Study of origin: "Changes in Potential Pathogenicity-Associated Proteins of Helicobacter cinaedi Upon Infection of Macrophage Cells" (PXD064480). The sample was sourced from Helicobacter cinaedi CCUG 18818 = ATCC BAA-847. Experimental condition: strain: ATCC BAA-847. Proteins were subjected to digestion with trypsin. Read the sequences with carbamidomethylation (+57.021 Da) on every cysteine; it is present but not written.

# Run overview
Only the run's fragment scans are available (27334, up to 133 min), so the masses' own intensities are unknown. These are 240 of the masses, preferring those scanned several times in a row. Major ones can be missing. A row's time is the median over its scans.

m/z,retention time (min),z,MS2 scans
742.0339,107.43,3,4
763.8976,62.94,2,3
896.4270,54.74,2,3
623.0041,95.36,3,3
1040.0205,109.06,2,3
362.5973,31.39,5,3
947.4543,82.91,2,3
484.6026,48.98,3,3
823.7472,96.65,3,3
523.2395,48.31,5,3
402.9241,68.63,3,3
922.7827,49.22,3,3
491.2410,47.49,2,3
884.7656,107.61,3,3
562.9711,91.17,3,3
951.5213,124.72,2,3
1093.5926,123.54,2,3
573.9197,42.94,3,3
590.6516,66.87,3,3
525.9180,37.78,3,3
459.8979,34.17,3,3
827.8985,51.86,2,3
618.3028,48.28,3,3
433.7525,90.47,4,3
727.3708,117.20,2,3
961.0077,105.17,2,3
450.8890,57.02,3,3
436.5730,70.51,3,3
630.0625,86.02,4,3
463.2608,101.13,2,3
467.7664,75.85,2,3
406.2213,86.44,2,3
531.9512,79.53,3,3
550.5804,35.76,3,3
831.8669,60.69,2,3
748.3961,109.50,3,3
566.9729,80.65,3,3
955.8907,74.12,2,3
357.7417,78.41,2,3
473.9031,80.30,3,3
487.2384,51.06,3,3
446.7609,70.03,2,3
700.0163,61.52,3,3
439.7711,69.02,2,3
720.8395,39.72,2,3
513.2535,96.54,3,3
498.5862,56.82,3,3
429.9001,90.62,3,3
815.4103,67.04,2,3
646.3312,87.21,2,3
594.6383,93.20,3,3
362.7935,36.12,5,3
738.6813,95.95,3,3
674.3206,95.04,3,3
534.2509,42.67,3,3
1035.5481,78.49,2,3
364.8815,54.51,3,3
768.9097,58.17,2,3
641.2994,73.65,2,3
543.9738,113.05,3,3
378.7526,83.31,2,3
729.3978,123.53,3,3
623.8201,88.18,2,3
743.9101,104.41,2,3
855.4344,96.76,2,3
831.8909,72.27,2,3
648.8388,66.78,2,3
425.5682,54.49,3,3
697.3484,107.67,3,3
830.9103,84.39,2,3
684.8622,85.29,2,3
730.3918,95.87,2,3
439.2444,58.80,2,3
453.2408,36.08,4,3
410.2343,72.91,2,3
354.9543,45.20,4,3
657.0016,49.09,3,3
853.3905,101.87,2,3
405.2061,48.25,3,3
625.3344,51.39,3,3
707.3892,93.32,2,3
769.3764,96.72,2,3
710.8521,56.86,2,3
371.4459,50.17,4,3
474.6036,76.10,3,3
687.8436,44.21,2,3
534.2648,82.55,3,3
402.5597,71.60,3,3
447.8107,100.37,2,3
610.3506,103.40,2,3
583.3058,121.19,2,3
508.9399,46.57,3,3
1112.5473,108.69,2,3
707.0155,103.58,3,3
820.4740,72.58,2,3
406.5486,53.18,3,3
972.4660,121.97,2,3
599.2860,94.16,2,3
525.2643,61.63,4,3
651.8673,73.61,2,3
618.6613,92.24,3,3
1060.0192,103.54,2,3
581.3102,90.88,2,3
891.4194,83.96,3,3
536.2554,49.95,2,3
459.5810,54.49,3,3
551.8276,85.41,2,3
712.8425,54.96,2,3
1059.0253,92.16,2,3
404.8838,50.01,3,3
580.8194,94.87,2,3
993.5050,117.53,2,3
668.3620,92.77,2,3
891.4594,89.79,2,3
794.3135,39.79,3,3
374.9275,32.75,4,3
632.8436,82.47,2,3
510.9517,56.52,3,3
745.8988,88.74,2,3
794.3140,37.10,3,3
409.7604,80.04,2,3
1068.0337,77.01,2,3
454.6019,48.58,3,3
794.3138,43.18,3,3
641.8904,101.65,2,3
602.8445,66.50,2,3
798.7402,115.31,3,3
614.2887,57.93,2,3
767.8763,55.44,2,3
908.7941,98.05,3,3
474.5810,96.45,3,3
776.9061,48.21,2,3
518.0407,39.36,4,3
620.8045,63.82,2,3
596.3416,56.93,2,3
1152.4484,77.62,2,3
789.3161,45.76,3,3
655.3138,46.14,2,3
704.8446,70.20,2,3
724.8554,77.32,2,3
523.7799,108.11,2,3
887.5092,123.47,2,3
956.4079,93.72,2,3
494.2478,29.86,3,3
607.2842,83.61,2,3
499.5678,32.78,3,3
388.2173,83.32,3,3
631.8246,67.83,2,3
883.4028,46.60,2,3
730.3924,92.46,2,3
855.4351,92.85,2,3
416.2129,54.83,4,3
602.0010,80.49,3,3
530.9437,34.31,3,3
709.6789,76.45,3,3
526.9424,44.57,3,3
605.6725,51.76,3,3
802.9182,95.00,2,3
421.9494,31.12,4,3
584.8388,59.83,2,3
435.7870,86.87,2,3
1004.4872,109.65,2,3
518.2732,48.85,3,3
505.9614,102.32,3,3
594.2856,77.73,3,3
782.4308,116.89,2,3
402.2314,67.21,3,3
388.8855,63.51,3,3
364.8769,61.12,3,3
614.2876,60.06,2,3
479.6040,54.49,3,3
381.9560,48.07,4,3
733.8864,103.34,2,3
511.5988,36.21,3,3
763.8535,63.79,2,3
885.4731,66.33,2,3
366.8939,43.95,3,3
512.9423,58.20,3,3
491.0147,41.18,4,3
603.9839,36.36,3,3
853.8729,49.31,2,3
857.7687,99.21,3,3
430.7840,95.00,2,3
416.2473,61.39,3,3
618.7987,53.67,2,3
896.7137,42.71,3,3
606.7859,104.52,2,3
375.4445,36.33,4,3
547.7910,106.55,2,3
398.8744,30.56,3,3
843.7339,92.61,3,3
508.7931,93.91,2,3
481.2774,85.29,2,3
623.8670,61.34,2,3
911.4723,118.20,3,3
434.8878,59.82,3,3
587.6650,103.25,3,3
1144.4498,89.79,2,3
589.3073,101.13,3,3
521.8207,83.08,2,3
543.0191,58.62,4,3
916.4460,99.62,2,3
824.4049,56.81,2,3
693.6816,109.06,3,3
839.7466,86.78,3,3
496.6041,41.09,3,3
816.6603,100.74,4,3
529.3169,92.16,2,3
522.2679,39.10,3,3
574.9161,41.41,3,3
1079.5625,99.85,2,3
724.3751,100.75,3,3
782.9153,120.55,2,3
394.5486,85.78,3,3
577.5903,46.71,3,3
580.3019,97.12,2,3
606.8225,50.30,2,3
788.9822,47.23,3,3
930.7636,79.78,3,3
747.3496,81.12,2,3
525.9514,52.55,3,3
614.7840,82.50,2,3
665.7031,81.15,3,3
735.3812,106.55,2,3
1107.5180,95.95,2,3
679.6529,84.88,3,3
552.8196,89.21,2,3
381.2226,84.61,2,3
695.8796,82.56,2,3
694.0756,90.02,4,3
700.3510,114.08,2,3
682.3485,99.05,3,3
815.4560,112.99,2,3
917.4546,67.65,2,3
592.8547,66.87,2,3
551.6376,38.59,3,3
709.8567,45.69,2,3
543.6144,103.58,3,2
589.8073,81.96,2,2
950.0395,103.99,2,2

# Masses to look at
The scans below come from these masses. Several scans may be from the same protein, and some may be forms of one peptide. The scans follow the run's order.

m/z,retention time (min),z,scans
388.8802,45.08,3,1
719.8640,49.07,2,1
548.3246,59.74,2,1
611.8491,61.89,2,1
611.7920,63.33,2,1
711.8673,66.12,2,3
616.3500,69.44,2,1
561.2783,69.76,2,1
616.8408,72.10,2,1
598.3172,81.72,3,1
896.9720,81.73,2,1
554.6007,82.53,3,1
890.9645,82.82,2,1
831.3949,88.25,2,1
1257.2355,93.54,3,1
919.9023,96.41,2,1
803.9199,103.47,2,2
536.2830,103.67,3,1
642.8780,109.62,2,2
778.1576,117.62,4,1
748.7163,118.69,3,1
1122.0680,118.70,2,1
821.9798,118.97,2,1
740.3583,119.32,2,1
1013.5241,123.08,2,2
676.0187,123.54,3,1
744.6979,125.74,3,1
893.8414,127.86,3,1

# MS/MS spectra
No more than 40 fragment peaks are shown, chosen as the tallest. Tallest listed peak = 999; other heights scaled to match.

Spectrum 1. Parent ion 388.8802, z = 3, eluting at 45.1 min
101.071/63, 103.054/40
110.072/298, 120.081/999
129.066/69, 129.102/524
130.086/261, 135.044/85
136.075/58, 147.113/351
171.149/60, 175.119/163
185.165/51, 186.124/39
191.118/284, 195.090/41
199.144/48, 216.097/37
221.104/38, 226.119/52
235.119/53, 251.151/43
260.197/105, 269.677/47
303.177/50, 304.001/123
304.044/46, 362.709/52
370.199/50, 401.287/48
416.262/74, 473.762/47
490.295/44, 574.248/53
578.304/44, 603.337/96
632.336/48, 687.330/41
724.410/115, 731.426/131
Top candidate: AFTNKDDIIK
Match confidence: 0.99
Ions assigned:
mz,ion
120.081,immonium F
129.102,y1-H2O
130.086,y1-NH3
147.113,y1
191.118,a2
216.097,internal-TN
260.197,y2
473.762,y8^2
603.337,y5
731.426,y6

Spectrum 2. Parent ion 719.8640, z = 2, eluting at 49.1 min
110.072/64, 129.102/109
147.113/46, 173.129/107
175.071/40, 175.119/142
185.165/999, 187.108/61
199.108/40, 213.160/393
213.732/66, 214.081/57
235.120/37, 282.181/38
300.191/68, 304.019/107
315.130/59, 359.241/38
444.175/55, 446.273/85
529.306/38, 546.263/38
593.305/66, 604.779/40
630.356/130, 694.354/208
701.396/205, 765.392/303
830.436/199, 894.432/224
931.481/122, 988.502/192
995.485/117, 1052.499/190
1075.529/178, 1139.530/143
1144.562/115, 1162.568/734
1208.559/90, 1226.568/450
Top candidate: LVSSGTEATM(+15.99)SALR
Match confidence: 0.99
Ions assigned:
mz,ion
175.071,internal-SS
175.119,y1
185.165,a2
187.108,internal-VS
213.160,b2
282.181,b3-H2O
300.191,b3
359.241,y3
446.273,y4
529.306,y5-CH4SO
593.305,y5
604.779,y12-H2O^2
630.356,y6-CH4SO
694.354,y6
701.396,y7-CH4SO
765.392,y7
830.436,y8-CH4SO
894.432,y8
931.481,y9-CH4SO
988.502,y10-CH4SO
995.485,y9
1052.499,y10
1139.530,y11
1162.568,y12-CH4SO
1208.559,y12-H2O
1226.568,y12

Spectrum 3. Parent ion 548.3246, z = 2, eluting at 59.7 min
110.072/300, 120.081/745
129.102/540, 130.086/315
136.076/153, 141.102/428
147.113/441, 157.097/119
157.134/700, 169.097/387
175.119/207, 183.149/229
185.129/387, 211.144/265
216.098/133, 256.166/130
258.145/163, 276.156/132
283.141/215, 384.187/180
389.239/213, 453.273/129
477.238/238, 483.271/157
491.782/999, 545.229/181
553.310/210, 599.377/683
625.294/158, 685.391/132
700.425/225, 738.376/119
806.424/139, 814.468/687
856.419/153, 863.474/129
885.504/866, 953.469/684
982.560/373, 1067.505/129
Top candidate: IPANTPILEK
Match confidence: 0.99
Ions assigned:
mz,ion
129.102,y1-H2O
130.086,y1-NH3
141.102,internal-PA-CO
147.113,y1
169.097,internal-PA
183.149,a2
211.144,b2
216.098,internal-NT
258.145,y2-H2O
276.156,y2
283.141,internal-PAN
384.187,internal-PANT
389.239,y3
453.273,internal-PILE
483.271,y9-NH3^2
491.782,y9^2
599.377,y5
700.425,y6
814.468,y7
885.504,y8
982.560,y9

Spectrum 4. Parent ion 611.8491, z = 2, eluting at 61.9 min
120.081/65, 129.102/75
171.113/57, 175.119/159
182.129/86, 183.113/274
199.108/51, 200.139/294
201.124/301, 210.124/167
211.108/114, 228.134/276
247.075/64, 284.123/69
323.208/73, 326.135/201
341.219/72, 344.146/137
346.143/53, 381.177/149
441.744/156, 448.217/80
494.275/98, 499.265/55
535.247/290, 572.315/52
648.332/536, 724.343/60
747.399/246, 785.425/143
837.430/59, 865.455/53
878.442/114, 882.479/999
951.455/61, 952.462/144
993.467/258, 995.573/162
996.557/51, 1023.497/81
Top candidate: QVIPGGVNSPVR
Match confidence: 0.90
Ions assigned:
mz,ion
175.119,y1
200.139,a2
210.124,b2-H2O
211.108,b2-NH3
228.134,b2
323.208,b3-H2O
341.219,b3
441.744,y9^2
572.315,y5
785.425,y8
865.455,y9-NH3
882.479,y9
995.573,y10

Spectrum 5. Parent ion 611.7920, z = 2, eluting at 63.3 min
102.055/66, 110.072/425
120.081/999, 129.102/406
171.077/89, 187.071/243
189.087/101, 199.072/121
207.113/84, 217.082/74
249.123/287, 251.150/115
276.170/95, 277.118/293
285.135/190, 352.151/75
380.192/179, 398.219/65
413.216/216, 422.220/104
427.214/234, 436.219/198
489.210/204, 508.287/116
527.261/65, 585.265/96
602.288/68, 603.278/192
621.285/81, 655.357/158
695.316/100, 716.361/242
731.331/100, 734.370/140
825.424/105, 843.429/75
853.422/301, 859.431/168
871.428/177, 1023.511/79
Top candidate: ESFKEIHFEG
Match confidence: 0.99
Ions assigned:
mz,ion
102.055,a1
110.072,immonium H
120.081,immonium F
187.071,y2-H2O
189.087,a2
199.072,b2-H2O
217.082,b2
249.123,internal-FE-CO
251.150,internal-IH
276.170,internal-FK
277.118,internal-FE
285.135,internal-HF
352.151,y3
380.192,internal-EIH
398.219,internal-IHF
427.214,b7-H2O^2
436.219,b7^2
489.210,y4
508.287,internal-KEIH
527.261,internal-EIHF
602.288,y5
603.278,p-NH3^2
621.285,b5
716.361,b6-H2O
731.331,y6
734.370,b6
843.429,a7
853.422,b7-H2O
859.431,y7
871.428,b7

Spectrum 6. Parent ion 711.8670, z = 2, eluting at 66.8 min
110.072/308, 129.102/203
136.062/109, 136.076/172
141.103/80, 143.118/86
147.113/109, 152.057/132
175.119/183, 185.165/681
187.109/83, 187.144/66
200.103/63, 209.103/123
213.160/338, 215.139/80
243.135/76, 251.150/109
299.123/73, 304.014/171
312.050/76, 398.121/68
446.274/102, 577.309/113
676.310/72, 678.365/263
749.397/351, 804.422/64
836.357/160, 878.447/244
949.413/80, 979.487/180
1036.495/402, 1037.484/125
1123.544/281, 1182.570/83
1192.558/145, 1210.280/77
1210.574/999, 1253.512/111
Against scan 2, the neutral mass is about 15.99 Da lighter. Shared peaks include that scan's b2, y1 and y4. Shifted by that mass: that scan's y5 to 577.309, y6 to 678.365, y7 to 749.397, y8 to 878.447, y9 to 979.487.
Top candidate: LVSSGTEATMSALR
Match confidence: 0.99
Ions assigned:
mz,ion
175.119,y1
185.165,a2
187.109,internal-VS
213.160,b2
446.274,y4
577.309,y5
678.365,y6
749.397,y7
878.447,y8
979.487,y9
1123.544,y11
1192.558,y12-H2O
1210.574,y12

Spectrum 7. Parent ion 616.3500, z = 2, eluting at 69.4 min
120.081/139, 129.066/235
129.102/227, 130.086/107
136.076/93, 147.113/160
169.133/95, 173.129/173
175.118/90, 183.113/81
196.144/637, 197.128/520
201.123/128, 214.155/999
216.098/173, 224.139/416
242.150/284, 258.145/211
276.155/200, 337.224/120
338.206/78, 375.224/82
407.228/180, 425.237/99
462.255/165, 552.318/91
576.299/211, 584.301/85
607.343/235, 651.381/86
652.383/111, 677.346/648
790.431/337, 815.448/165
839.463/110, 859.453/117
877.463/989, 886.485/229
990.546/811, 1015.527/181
Top candidate: QIISLTNSVEK
Match confidence: 0.99
Ions assigned:
mz,ion
129.102,y1-H2O
130.086,y1-NH3
147.113,y1
173.129,internal-IS-CO
183.113,internal-IS-H2O
201.123,internal-IS
214.155,a2
216.098,internal-TN
224.139,b2-H2O
242.150,b2
258.145,y2-H2O
276.155,y2
337.224,b3-H2O
338.206,b3-NH3
375.224,y3
425.237,b4-NH3
462.255,y4
552.318,y10^2
576.299,y5
607.343,p-H2O^2
677.346,y6
790.431,y7
839.463,b8-H2O
859.453,y8-H2O
877.463,y8
990.546,y9

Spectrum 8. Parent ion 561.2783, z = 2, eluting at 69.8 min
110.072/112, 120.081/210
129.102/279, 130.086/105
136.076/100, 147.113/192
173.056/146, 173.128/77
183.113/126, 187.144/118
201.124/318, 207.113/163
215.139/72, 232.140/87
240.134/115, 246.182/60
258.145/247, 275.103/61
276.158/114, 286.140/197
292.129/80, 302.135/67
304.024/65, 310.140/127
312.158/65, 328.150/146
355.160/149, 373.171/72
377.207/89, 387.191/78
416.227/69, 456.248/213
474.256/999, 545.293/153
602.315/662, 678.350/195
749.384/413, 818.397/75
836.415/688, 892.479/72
Top candidate: DGLSFGAPTEK
Match confidence: 0.99
Ions assigned:
mz,ion
120.081,immonium F
129.102,y1-H2O
130.086,y1-NH3
147.113,y1
173.056,b2
173.128,internal-LS-CO
183.113,internal-LS-H2O
201.124,internal-LS
258.145,a3
276.158,y2
286.140,b3
292.129,internal-SFG
310.140,internal-PTE-H2O
328.150,internal-PTE
355.160,b4-H2O
373.171,b4
377.207,y3
456.248,y4-H2O
474.256,y4
545.293,y5
602.315,y6
749.384,y7
818.397,y8-H2O
836.415,y8

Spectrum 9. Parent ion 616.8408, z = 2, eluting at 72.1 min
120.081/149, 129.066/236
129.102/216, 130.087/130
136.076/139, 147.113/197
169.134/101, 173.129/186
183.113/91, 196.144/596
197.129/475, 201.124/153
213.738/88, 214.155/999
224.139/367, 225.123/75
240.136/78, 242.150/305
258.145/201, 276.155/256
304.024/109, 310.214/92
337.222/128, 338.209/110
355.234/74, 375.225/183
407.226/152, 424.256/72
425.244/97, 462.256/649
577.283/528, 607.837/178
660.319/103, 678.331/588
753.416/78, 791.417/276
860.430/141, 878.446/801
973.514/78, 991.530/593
Compared with scan 7, this peptide measures about 0.98 Da heavier. Shared peaks include scan 7's b2, y1, y2, y3 and y4. Moved by the same mass: scan 7's y5 to 577.283, y6 to 678.331, y7 to 791.417, y8 to 878.446, y9 to 991.530.
Top candidate: QIISLTN(+0.98)SVEK
Match confidence: 0.99
Ions assigned:
mz,ion
129.102,y1-H2O
130.087,y1-NH3
147.113,y1
173.129,internal-IS-CO
183.113,internal-IS-H2O
201.124,internal-IS
214.155,a2
224.139,b2-H2O
225.123,b2-NH3
242.150,b2
258.145,y2-H2O
276.155,y2
337.222,b3-H2O
338.209,b3-NH3
355.234,b3
375.225,y3
424.256,b4-H2O
462.256,y4
577.283,y5
607.837,p-H2O^2
660.319,y6-H2O
678.331,y6
753.416,b7-H2O
791.417,y7
860.430,y8-H2O
878.446,y8
973.514,y9-H2O
991.530,y9

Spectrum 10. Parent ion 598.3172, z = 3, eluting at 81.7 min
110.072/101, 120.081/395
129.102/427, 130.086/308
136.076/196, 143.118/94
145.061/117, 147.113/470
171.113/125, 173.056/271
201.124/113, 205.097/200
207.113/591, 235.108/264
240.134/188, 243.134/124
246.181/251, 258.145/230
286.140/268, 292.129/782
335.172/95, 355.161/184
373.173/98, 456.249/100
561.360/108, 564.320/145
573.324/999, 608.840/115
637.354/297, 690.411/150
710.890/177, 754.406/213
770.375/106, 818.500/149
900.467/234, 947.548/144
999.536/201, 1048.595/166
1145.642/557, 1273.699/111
Relative to scan 8, the neutral mass is about 671.39 Da heavier. Recurring here: scan 8's b2, b3, b4 and y1. Moved by the same mass: scan 8's y2 to 947.548 (y8 here), y3 to 1048.595 (y9 here), y4 to 1145.642 (y10 here), y6 to 1273.699 (y12 here).
Top candidate: DGLSFGAPTEKETTLVK
Match confidence: 0.99
Ions assigned:
mz,ion
120.081,immonium F
129.102,y1-H2O
130.086,y1-NH3
143.118,internal-GL-CO
145.061,a2
147.113,y1
171.113,internal-GL
173.056,b2
201.124,internal-LS
205.097,internal-FG
207.113,internal-SF-CO
235.108,internal-SF
246.181,y2
258.145,a3
286.140,b3
292.129,internal-SFG
355.161,b4-H2O
373.173,b4
456.249,internal-PTEK
561.360,y5
564.320,y10-H2O^2
573.324,y10^2
608.840,y11^2
637.354,y12^2
690.411,y6
710.890,y13^2
754.406,y14^2
818.500,y7
947.548,y8
1048.595,y9
1145.642,y10
1273.699,y12

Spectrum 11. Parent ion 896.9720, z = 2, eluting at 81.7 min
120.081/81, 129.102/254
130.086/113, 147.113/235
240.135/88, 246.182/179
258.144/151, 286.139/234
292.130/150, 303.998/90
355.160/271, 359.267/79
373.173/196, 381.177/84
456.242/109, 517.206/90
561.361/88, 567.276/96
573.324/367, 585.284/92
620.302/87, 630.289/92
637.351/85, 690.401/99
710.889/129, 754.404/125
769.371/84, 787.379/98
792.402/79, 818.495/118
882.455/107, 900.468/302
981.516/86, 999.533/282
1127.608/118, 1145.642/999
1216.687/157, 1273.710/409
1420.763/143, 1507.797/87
Same neutral mass as scan 10, in a different charge state and at about the same time. The peaks in common include that scan's y6, y7, y10, y10^2, y12, y12^2, y13^2 and y14^2.
Top candidate: DGLSFGAPTEKETTLVK
Match confidence: 0.99
Ions assigned:
mz,ion
120.081,immonium F
129.102,y1-H2O
130.086,y1-NH3
147.113,y1
246.182,y2
258.144,a3
286.139,b3
292.130,internal-SFG
355.160,b4-H2O
359.267,y3
373.173,b4
456.242,internal-PTEK
561.361,y5
573.324,y10^2
585.284,internal-PTEKE
630.289,b7-H2O
637.351,y12^2
690.401,y6
710.889,y13^2
754.404,y14^2
818.495,y7
1145.642,y10
1216.687,y11
1273.710,y12
1420.763,y13
1507.797,y14

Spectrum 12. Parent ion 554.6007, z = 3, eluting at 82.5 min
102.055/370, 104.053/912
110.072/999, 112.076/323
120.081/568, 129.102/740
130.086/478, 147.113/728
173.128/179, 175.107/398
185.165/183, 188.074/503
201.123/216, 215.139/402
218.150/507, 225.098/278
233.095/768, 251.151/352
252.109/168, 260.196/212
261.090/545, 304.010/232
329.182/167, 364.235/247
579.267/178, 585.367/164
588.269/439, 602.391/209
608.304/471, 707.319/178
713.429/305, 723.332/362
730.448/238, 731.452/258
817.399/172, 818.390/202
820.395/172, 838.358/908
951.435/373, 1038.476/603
Top candidate: MEILHSIN(+0.98)DFNEAK
Match confidence: 0.99
Ions assigned:
mz,ion
102.055,immonium E
104.053,immonium M
110.072,immonium H
120.081,immonium F
129.102,y1-H2O
130.086,y1-NH3
147.113,y1
201.123,y2-NH3
218.150,y2
225.098,internal-HS
233.095,a2
251.151,internal-LH
261.090,b2
329.182,y3-H2O
364.235,internal-ILH
579.267,y10-H2O^2
588.269,y10^2
608.304,y5
723.332,y6
838.358,y7
951.435,y8
1038.476,y9

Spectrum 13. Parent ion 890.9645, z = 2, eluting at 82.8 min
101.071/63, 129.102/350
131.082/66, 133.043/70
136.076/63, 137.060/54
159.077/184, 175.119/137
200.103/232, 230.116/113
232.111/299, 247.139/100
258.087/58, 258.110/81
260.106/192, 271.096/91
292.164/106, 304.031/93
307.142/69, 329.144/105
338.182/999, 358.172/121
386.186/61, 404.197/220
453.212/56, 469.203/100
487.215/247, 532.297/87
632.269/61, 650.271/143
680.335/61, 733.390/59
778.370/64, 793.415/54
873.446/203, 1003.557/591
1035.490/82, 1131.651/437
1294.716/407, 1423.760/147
Top candidate: SAAQEYKIPLQVDYR
Match confidence: 0.99
Ions assigned:
mz,ion
101.071,immonium Q
131.082,a2
136.076,immonium Y
159.077,b2
175.119,y1
200.103,internal-AQ
230.116,b3
258.110,internal-QE
292.164,internal-YK
329.144,internal-AQE
338.182,y2
358.172,b4
453.212,y3
469.203,b5-H2O
487.215,b5
632.269,b6-H2O
680.335,y5
778.370,b7
793.415,y6
873.446,b8-H2O
1003.557,y8
1131.651,y9
1294.716,y10
1423.760,y11

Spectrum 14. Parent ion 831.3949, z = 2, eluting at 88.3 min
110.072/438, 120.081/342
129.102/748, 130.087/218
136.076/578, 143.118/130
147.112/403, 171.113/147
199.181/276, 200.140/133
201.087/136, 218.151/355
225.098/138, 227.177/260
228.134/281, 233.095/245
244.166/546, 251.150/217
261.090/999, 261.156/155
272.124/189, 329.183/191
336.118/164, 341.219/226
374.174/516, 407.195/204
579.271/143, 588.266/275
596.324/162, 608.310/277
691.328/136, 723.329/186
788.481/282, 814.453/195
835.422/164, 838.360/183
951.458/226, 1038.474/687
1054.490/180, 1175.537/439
The same neutral mass as scan 12, at another charge, but 6 min later. Shared peaks include scan 12's b2, y1, y2, y5, y6, y7, y9 and y10^2.
Top candidate: MEILHSIN(+0.98)DFNEAK
Match confidence: 0.99
Ions assigned:
mz,ion
110.072,immonium H
120.081,immonium F
129.102,y1-H2O
130.087,y1-NH3
147.112,y1
199.181,internal-IL-CO
200.140,y2-H2O
201.087,internal-EA
218.151,y2
225.098,internal-HS
227.177,internal-IL
233.095,a2
251.150,internal-LH
261.090,b2
329.183,y3-H2O
374.174,b3
579.271,y10-H2O^2
588.266,y10^2
608.310,y5
723.329,y6
838.360,y7
1038.474,y9
1054.490,b9
1175.537,y10

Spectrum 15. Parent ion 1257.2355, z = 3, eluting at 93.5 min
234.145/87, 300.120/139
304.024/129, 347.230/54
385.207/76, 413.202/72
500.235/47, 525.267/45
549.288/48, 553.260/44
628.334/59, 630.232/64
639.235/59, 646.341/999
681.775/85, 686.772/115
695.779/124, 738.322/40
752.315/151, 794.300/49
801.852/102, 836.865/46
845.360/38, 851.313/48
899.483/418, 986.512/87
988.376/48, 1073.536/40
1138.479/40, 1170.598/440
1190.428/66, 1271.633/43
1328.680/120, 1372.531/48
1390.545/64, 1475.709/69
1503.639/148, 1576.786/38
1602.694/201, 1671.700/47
Top candidate: FEGCYHGHSDSLLVSAGSGCATFGTPSSPGVPSDISK with an M+1 precursor
Match confidence: 0.99
Ions assigned:
mz,ion
234.145,y2
300.120,internal-PSD
347.230,y3
413.202,internal-PSDI
500.235,internal-PSDIS
525.267,internal-PSSPGV
549.288,y5
553.260,internal-PGVPSD
628.334,y6-H2O
630.232,b11-H2O^2
639.235,b11^2
646.341,y6
686.772,b12-H2O^2
695.779,b12^2
752.315,b13^2
794.300,b6
801.852,b14^2
845.360,b15^2
851.313,b7
899.483,y9
986.512,y10
988.376,b8
1073.536,y11
1138.479,b22-H2O^2
1170.598,y12
1190.428,b10
1271.633,y13
1328.680,y14
1372.531,b12-H2O
1390.545,b12
1503.639,b13
1576.786,y16
1602.694,b14
1671.700,b15-H2O

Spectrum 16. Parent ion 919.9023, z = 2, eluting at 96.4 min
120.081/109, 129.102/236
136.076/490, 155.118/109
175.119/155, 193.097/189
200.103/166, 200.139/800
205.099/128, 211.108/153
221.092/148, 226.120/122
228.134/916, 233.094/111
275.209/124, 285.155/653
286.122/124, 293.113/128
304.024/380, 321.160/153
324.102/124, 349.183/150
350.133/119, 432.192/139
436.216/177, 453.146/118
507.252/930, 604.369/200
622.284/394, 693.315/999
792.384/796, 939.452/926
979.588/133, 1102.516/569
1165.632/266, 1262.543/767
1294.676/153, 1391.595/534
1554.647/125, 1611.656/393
Top candidate: NLGYECYFVADASSSR
Match confidence: 0.99
Ions assigned:
mz,ion
120.081,immonium F
136.076,immonium Y
175.119,y1
193.097,internal-GY-CO
200.139,a2
211.108,b2-NH3
221.092,internal-GY
228.134,b2
285.155,b3
293.113,internal-YE
324.102,internal-CY
349.183,y3
350.133,internal-GYE
436.216,y4
453.146,internal-YEC
507.252,y5
622.284,y6
693.315,y7
792.384,y8
939.452,y9
1102.516,y10
1262.543,y11
1391.595,y12
1554.647,y13

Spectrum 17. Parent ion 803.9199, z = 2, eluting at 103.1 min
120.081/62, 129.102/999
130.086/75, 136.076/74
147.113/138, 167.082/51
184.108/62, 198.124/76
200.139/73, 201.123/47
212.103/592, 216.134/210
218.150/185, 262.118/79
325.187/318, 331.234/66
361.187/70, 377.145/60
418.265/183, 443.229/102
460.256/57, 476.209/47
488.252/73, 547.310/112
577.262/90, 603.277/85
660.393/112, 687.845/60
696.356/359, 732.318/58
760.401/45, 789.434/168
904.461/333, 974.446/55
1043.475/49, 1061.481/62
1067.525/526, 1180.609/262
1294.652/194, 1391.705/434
Top candidate: SKPNLYDELESLAK
Match confidence: 0.99
Ions assigned:
mz,ion
129.102,y1-H2O
130.086,y1-NH3
136.076,immonium Y
147.113,y1
184.108,internal-PN-CO
198.124,b2-H2O
200.139,y2-H2O
201.123,y2-NH3
212.103,internal-PN
216.134,b2
218.150,y2
325.187,internal-PNL
331.234,y3
418.265,y4
488.252,internal-PNLY
547.310,y5
603.277,internal-PNLYD
660.393,y6
687.845,y12-NH3^2
696.356,y12^2
732.318,internal-PNLYDE
760.401,y13^2
789.434,y7
904.461,y8
1067.525,y9
1180.609,y10
1294.652,y11
1391.705,y12

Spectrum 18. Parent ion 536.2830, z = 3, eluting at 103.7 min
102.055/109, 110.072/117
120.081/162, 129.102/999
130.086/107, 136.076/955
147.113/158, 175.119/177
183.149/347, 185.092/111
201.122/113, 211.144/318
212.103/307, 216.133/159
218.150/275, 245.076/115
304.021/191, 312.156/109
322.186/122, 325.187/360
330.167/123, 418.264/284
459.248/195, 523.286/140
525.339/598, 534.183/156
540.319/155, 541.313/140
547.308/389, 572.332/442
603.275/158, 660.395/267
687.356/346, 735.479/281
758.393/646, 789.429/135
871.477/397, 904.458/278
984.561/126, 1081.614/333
Same neutral mass as scan 17, at another charge. The peaks in common include scan 17's b2, y1, y2, y4, y5, y6, y7 and y8.
Top candidate: SKPNLYDELESLAK
Match confidence: 0.99
Ions assigned:
mz,ion
102.055,immonium E
129.102,y1-H2O
130.086,y1-NH3
136.076,immonium Y
147.113,y1
201.122,y2-NH3
216.133,b2
218.150,y2
312.156,internal-LES-H2O
322.186,y6-NH3^2
325.187,internal-PNL
330.167,internal-LES
418.264,y4
523.286,b5-NH3
540.319,b5
547.308,y5
603.275,internal-PNLYD
660.395,y6
687.356,y12-H2O^2
789.429,y7
904.458,y8

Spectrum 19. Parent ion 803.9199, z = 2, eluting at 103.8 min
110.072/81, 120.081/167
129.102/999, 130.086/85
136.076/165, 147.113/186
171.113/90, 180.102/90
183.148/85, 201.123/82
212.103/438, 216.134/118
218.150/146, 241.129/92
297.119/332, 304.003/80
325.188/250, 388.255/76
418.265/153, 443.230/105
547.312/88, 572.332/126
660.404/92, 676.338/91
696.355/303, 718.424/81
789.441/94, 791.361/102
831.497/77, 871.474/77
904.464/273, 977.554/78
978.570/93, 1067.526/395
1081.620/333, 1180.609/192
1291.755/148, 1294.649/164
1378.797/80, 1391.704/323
The same precursor as scan 17. Shared peaks include that scan's y5, y7, y8, y9, y10, y11, y12 and y12^2.
Top candidate: SKPNLYDELESLAK
Match confidence: 0.99
Ions assigned:
mz,ion
129.102,y1-H2O
130.086,y1-NH3
136.076,immonium Y
147.113,y1
201.123,y2-NH3
212.103,internal-PN
216.134,b2
218.150,y2
325.188,internal-PNL
418.265,y4
547.312,y5
696.355,y12^2
789.441,y7
904.464,y8
1067.526,y9
1180.609,y10
1294.649,y11
1391.704,y12

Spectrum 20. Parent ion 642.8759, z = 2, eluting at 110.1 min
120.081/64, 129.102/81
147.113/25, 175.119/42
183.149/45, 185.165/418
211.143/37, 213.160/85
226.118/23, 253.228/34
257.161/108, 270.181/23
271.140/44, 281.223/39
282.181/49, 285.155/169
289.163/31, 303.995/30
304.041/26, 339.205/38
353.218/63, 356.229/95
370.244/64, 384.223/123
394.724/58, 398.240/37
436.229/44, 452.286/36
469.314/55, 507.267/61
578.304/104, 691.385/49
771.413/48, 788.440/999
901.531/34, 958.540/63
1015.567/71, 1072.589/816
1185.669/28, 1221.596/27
Top candidate: VIGGGLPLAAFGGR
Match confidence: 0.99
Ions assigned:
mz,ion
120.081,immonium F
175.119,y1
183.149,internal-LP-CO
185.165,a2
211.143,internal-LP
213.160,b2
270.181,b3
282.181,internal-PLA
285.155,internal-IGGG
289.163,y3
353.218,internal-PLAA
356.229,a5
384.223,b5
394.724,y8^2
436.229,y4
507.267,y5
578.304,y6
691.385,y7
771.413,y8-NH3
788.440,y8
901.531,y9
958.540,y10
1015.567,y11
1072.589,y12
1185.669,y13

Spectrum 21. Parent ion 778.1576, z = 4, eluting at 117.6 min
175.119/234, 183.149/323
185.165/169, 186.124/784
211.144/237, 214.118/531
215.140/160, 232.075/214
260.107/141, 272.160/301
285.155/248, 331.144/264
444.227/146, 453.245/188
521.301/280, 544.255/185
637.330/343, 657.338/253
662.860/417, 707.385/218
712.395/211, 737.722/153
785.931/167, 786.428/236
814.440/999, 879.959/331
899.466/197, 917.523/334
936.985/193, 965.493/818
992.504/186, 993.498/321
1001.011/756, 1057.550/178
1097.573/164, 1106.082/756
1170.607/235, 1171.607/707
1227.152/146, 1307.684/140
Top candidate: NVACVIIEPLAGNMGFVPADREFLHALR
Match confidence: 0.99
Ions assigned:
mz,ion
175.119,y1
183.149,internal-PL-CO
186.124,a2
211.144,internal-PL
214.118,b2
232.075,internal-AC
260.107,internal-CV
285.155,b3
331.144,internal-VAC
444.227,internal-ACVI
453.245,internal-PLAGN
521.301,y8^2
544.255,b5
657.338,b6
662.860,y11^2
712.395,y12^2
737.722,y20^3
785.931,y13^2
786.428,y13^2 M+1
814.440,y14^2
879.959,y15^2
899.466,b8
936.985,y16^2
965.493,y17^2
992.504,y18-NH3^2
1001.011,y18^2
1057.550,y19^2
1097.573,y20-NH3^2
1106.082,y20^2
1170.607,y21^2
1227.152,y22^2

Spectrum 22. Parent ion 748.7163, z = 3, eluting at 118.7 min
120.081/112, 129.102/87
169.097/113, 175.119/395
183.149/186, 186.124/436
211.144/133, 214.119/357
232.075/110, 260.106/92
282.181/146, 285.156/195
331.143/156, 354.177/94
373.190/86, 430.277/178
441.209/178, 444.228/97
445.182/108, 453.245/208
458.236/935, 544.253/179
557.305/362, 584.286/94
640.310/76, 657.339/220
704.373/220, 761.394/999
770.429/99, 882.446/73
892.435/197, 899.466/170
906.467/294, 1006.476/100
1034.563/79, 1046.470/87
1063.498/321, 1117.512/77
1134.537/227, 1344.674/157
Top candidate: NVACVIIEPLAGNMGFVPADR with an M+1 precursor
Match confidence: 0.99
Ions assigned:
mz,ion
120.081,immonium F
169.097,internal-PA
175.119,y1
183.149,internal-PL-CO
186.124,a2
211.144,internal-PL
214.119,b2
232.075,internal-AC
260.106,internal-CV
282.181,internal-PLA
285.156,b3
331.143,internal-VAC
373.190,internal-CVI
441.209,y4-NH3
444.228,internal-ACVI
445.182,b4
453.245,internal-PLAGN
458.236,y4
544.253,b5
557.305,y5
584.286,internal-PLAGNM
640.310,b6-NH3
657.339,b6
704.373,y6
761.394,y7
770.429,b7
882.446,b8-NH3
892.435,y8
899.466,b8
1006.476,y9
1046.470,y10-NH3
1063.498,y10
1117.512,y11-NH3
1134.537,y11
1344.674,y13

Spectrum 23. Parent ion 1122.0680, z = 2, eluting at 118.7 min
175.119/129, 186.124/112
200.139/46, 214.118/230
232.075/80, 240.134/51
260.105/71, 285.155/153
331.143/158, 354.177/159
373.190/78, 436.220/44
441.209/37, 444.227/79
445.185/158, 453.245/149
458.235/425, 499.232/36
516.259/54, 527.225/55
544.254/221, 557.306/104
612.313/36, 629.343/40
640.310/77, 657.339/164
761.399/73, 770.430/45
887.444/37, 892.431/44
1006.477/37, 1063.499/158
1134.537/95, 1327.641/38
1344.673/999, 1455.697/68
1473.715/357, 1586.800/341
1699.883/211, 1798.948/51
Relative to scan 21, the neutral mass is about 866.48 Da lighter. Recurring here: scan 21's b2, b3, b5, b6 and y1.
Top candidate: NVACVIIEPLAGNMGFVPADR
Match confidence: 0.99
Ions assigned:
mz,ion
175.119,y1
186.124,a2
214.118,b2
232.075,internal-AC
260.105,internal-CV
285.155,b3
331.143,internal-VAC
373.190,internal-CVI
441.209,y4-NH3
444.227,internal-ACVI
445.185,b4
453.245,internal-PLAGN
458.235,y4
516.259,a5
527.225,b5-NH3
544.254,b5
557.306,y5
629.343,a6
640.310,b6-NH3
657.339,b6
761.399,y7
892.431,y8
1006.477,y9
1063.499,y10
1134.537,y11
1327.641,y13-NH3
1344.673,y13
1455.697,y14-H2O
1473.715,y14
1586.800,y15
1699.883,y16
1798.948,y17

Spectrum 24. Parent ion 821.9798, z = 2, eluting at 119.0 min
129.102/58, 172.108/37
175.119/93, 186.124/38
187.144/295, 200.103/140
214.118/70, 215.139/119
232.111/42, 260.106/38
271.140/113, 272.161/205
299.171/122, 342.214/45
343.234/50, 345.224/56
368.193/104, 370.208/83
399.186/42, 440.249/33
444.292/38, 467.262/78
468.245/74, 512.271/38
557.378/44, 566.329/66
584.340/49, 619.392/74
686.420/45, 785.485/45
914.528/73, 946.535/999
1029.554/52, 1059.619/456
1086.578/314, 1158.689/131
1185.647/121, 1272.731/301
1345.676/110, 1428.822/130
Top candidate: TIGVNVLPTEAILFR
Match confidence: 0.99
Ions assigned:
mz,ion
175.119,y1
186.124,internal-VN-CO
187.144,a2
214.118,internal-VN
215.139,b2
271.140,internal-GVN
272.161,b3
370.208,internal-GVNV
399.186,internal-PTEA
467.262,b5-H2O
468.245,b5-NH3
512.271,internal-PTEAI
566.329,b6-H2O
584.340,b6
619.392,y5
946.535,y8
1059.619,y9
1158.689,y10
1272.731,y11
1428.822,y13

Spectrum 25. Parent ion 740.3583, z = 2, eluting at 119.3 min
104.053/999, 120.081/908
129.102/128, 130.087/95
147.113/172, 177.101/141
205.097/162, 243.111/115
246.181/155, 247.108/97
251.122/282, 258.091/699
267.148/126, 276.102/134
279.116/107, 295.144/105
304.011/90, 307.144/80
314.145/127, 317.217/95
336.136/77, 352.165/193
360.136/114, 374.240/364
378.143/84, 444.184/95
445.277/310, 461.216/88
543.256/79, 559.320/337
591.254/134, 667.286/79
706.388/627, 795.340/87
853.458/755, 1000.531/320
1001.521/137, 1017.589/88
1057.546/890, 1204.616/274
Top candidate: GSMFGFFFNAGAVK
Match confidence: 0.99
Ions assigned:
mz,ion
104.053,immonium M
120.081,immonium F
129.102,y1-H2O
130.087,y1-NH3
147.113,y1
177.101,internal-FG-CO
205.097,internal-FG
246.181,y2
251.122,internal-MF-CO
258.091,b3-H2O
267.148,internal-FF-CO
276.102,b3
279.116,internal-MF
295.144,internal-FF
314.145,internal-NAGA
317.217,y3
336.136,internal-MFG
352.165,internal-FGF
374.240,y4
445.277,y5
559.320,y6
706.388,y7
853.458,y8
1000.531,y9
1057.546,y10
1204.616,y11

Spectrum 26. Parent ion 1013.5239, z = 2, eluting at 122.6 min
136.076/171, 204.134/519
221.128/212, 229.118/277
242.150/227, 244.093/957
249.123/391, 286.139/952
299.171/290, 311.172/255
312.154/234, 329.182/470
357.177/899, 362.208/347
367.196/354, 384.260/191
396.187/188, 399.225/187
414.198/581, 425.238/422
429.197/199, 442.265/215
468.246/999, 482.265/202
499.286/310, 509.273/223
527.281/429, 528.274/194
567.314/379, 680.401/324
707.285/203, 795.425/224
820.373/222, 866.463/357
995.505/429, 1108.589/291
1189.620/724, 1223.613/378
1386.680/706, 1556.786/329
Top candidate: LN(+0.98)GALGIYDIEADLVTYGK
Match confidence: 0.98
Ions assigned:
mz,ion
136.076,immonium Y
204.134,y2
229.118,b2
242.150,internal-GAL
244.093,internal-N(+0.98)GA
286.139,b3
299.171,internal-GALG
329.182,a4
357.177,b4
367.196,y3
399.225,internal-ADLV
429.197,internal-DIEA
468.246,y4
499.286,a6
509.273,b6-H2O
527.281,b6
567.314,y5
680.401,y6
795.425,y7
866.463,y8
995.505,y9
1108.589,y10
1223.613,y11
1386.680,y12
1556.786,y14

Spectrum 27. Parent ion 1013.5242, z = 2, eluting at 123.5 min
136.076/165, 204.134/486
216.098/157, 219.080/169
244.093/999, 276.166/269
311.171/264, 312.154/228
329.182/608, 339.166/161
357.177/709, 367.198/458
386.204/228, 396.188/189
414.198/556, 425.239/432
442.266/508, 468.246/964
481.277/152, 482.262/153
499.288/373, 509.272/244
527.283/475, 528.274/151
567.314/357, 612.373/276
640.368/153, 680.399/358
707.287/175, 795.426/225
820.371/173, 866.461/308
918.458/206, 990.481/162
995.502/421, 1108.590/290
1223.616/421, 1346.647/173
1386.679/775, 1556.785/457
The same precursor as scan 26. Recurring here: that scan's y6, y7, y8, y9, y10, y11, y12 and y14.
Top candidate: LN(+0.98)GALGIYDIEADLVTYGK
Match confidence: 0.95
Ions assigned:
mz,ion
136.076,immonium Y
204.134,y2
244.093,internal-N(+0.98)GA
329.182,a4
339.166,b4-H2O
357.177,b4
367.198,y3
468.246,y4
499.288,a6
509.272,b6-H2O
527.283,b6
567.314,y5
612.373,a7
640.368,b7
680.399,y6
795.426,y7
866.461,y8
918.458,b9
995.502,y9
1108.590,y10
1223.616,y11
1346.647,b13
1386.679,y12
1556.785,y14

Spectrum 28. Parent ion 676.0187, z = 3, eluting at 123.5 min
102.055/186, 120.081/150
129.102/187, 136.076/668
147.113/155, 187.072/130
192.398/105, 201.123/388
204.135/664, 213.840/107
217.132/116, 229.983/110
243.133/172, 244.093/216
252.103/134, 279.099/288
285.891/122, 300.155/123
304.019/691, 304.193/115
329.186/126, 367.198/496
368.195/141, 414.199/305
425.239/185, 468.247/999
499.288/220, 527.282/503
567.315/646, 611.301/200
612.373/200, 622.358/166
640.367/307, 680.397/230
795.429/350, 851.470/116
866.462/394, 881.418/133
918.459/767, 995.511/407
Same neutral mass as scan 27, in a different charge state and at about the same time. Shared peaks include that scan's y2, y3, y4, y5, y6, y7, y8 and y9.
Top candidate: LN(+0.98)GALGIYDIEADLVTYGK
Match confidence: 0.95
Ions assigned:
mz,ion
102.055,immonium E
129.102,y1-H2O
136.076,immonium Y
147.113,y1
187.072,internal-AD
201.123,a2
204.135,y2
243.133,internal-IE
244.093,internal-N(+0.98)GA
279.099,internal-YD
300.155,internal-ADL
367.198,y3
468.247,y4
499.288,a6
527.282,b6
567.315,y5
612.373,a7
622.358,b7-H2O
640.367,b7
680.397,y6
795.429,y7
866.462,y8
918.459,b9
995.511,y9

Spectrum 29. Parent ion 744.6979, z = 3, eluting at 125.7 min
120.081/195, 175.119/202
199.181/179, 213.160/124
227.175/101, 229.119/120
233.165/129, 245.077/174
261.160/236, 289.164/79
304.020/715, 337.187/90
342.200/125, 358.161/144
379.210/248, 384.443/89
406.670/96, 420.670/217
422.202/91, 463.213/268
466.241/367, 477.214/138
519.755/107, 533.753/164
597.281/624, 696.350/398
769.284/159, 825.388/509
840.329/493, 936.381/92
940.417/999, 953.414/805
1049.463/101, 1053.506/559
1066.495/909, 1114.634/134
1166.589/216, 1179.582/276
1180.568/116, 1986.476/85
Top candidate: LCDEHNALLIIDEVMSGFR
Match confidence: 0.98
Ions assigned:
mz,ion
120.081,immonium F
175.119,y1
199.181,internal-LL-CO
227.175,internal-LL
229.119,internal-ID
245.077,internal-DE
342.200,internal-IID
358.161,internal-IDE
379.210,y3
420.670,b7^2
466.241,y4
477.214,b8^2
533.753,b9^2
597.281,y5
696.350,y6
825.388,y7
840.329,b7
936.381,b8-NH3
940.417,y8
953.414,b8
1049.463,b9-NH3
1053.506,y9
1066.495,b9
1166.589,y10
1179.582,b10

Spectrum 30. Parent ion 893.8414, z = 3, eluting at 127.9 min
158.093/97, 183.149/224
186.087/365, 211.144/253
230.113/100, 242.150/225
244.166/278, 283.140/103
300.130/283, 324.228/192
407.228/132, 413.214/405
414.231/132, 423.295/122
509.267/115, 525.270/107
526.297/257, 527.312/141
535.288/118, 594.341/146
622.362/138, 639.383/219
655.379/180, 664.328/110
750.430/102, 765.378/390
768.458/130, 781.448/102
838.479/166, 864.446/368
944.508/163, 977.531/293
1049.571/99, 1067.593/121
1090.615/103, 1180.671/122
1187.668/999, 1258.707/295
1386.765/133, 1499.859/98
Top candidate: NANILLQATQILQAPLLVTEQYPK
Match confidence: 0.99
Ions assigned:
mz,ion
158.093,a2
183.149,internal-PL-CO
186.087,b2
211.144,internal-PL
230.113,internal-TQ
242.150,internal-LQ
244.166,y2
300.130,b3
324.228,internal-PLL
407.228,y3
413.214,b4
423.295,internal-PLLV
526.297,b5
535.288,y4
594.341,y10^2
622.362,b6-NH3
639.383,b6
664.328,y5
750.430,y13^2
765.378,y6
838.479,b8
864.446,y7
977.531,y8
1049.571,b10-H2O
1067.593,b10
1090.615,y9
1180.671,b11
1187.668,y10
1258.707,y11
1386.765,y12
1499.859,y13

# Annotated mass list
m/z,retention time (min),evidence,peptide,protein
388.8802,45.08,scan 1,AFTNKDDIIK,hemL
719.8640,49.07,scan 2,LVSSGTEATM(+15.99)SALR,hemL
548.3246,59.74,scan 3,IPANTPILEK,Isochorismatase family protein (A0AAI8MQV9)
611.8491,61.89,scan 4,QVIPGGVNSPVR,hemL
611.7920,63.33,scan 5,ESFKEIHFEG,hemL
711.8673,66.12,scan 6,LVSSGTEATMSALR,hemL
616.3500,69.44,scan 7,QIISLTNSVEK,hemL
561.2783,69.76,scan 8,DGLSFGAPTEK,hemL
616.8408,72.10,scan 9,QIISLTN(+0.98)SVEK,hemL
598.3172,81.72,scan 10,DGLSFGAPTEKETTLVK,hemL
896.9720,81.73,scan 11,DGLSFGAPTEKETTLVK,hemL
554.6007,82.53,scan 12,MEILHSIN(+0.98)DFNEAK,hemL
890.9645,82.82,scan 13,SAAQEYKIPLQVDYR,hemL
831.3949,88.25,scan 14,MEILHSIN(+0.98)DFNEAK,hemL
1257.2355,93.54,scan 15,FEGCYHGHSDSLLVSAGSGCATFGTPSSPGVPSDISK with an M+1 precursor,hemL
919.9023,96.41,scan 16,NLGYECYFVADASSSR,Isochorismatase family protein (A0AAI8MQV9)
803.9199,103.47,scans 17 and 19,SKPNLYDELESLAK,hemL
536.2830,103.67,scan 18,SKPNLYDELESLAK,hemL
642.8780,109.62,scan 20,VIGGGLPLAAFGGR,hemL
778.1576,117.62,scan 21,NVACVIIEPLAGNMGFVPADREFLHALR,hemL
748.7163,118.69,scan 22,NVACVIIEPLAGNMGFVPADR with an M+1 precursor,hemL
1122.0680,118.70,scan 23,NVACVIIEPLAGNMGFVPADR,hemL
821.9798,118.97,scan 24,TIGVNVLPTEAILFR,Isochorismatase family protein (A0AAI8MQV9)
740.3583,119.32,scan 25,GSMFGFFFNAGAVK,hemL
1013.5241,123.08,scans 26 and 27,LN(+0.98)GALGIYDIEADLVTYGK,hemL
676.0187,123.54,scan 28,LN(+0.98)GALGIYDIEADLVTYGK,hemL
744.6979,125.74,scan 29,LCDEHNALLIIDEVMSGFR,hemL
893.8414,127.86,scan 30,NANILLQATQILQAPLLVTEQYPK,Isochorismatase family protein (A0AAI8MQV9)

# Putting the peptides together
- Scans 1, 2, 4, 5, 6, 7, 8, 9, 10, 11, 12, 13, 14, 15, 17, 18, 19, 20, 21, 22, 23, 25, 26, 27, 28 and 29: 17 peptides of Glutamate-1-semialdehyde 2,1-aminomutase (hemL, A0AAI8MPN9). These scans cover residues 1-26, 83-110, 113-126, 130-176, 198-225, 227-245, 248-280, 318-331, 339-367 and 422-431 of its 431 residues.
- Scans 3, 16, 24 and 30: 4 peptides of Isochorismatase family protein (HCBAA847_2182, A0AAI8MQV9). These scans cover residues 34-57, 68-77, 120-135 and 149-163 of its 181 residues.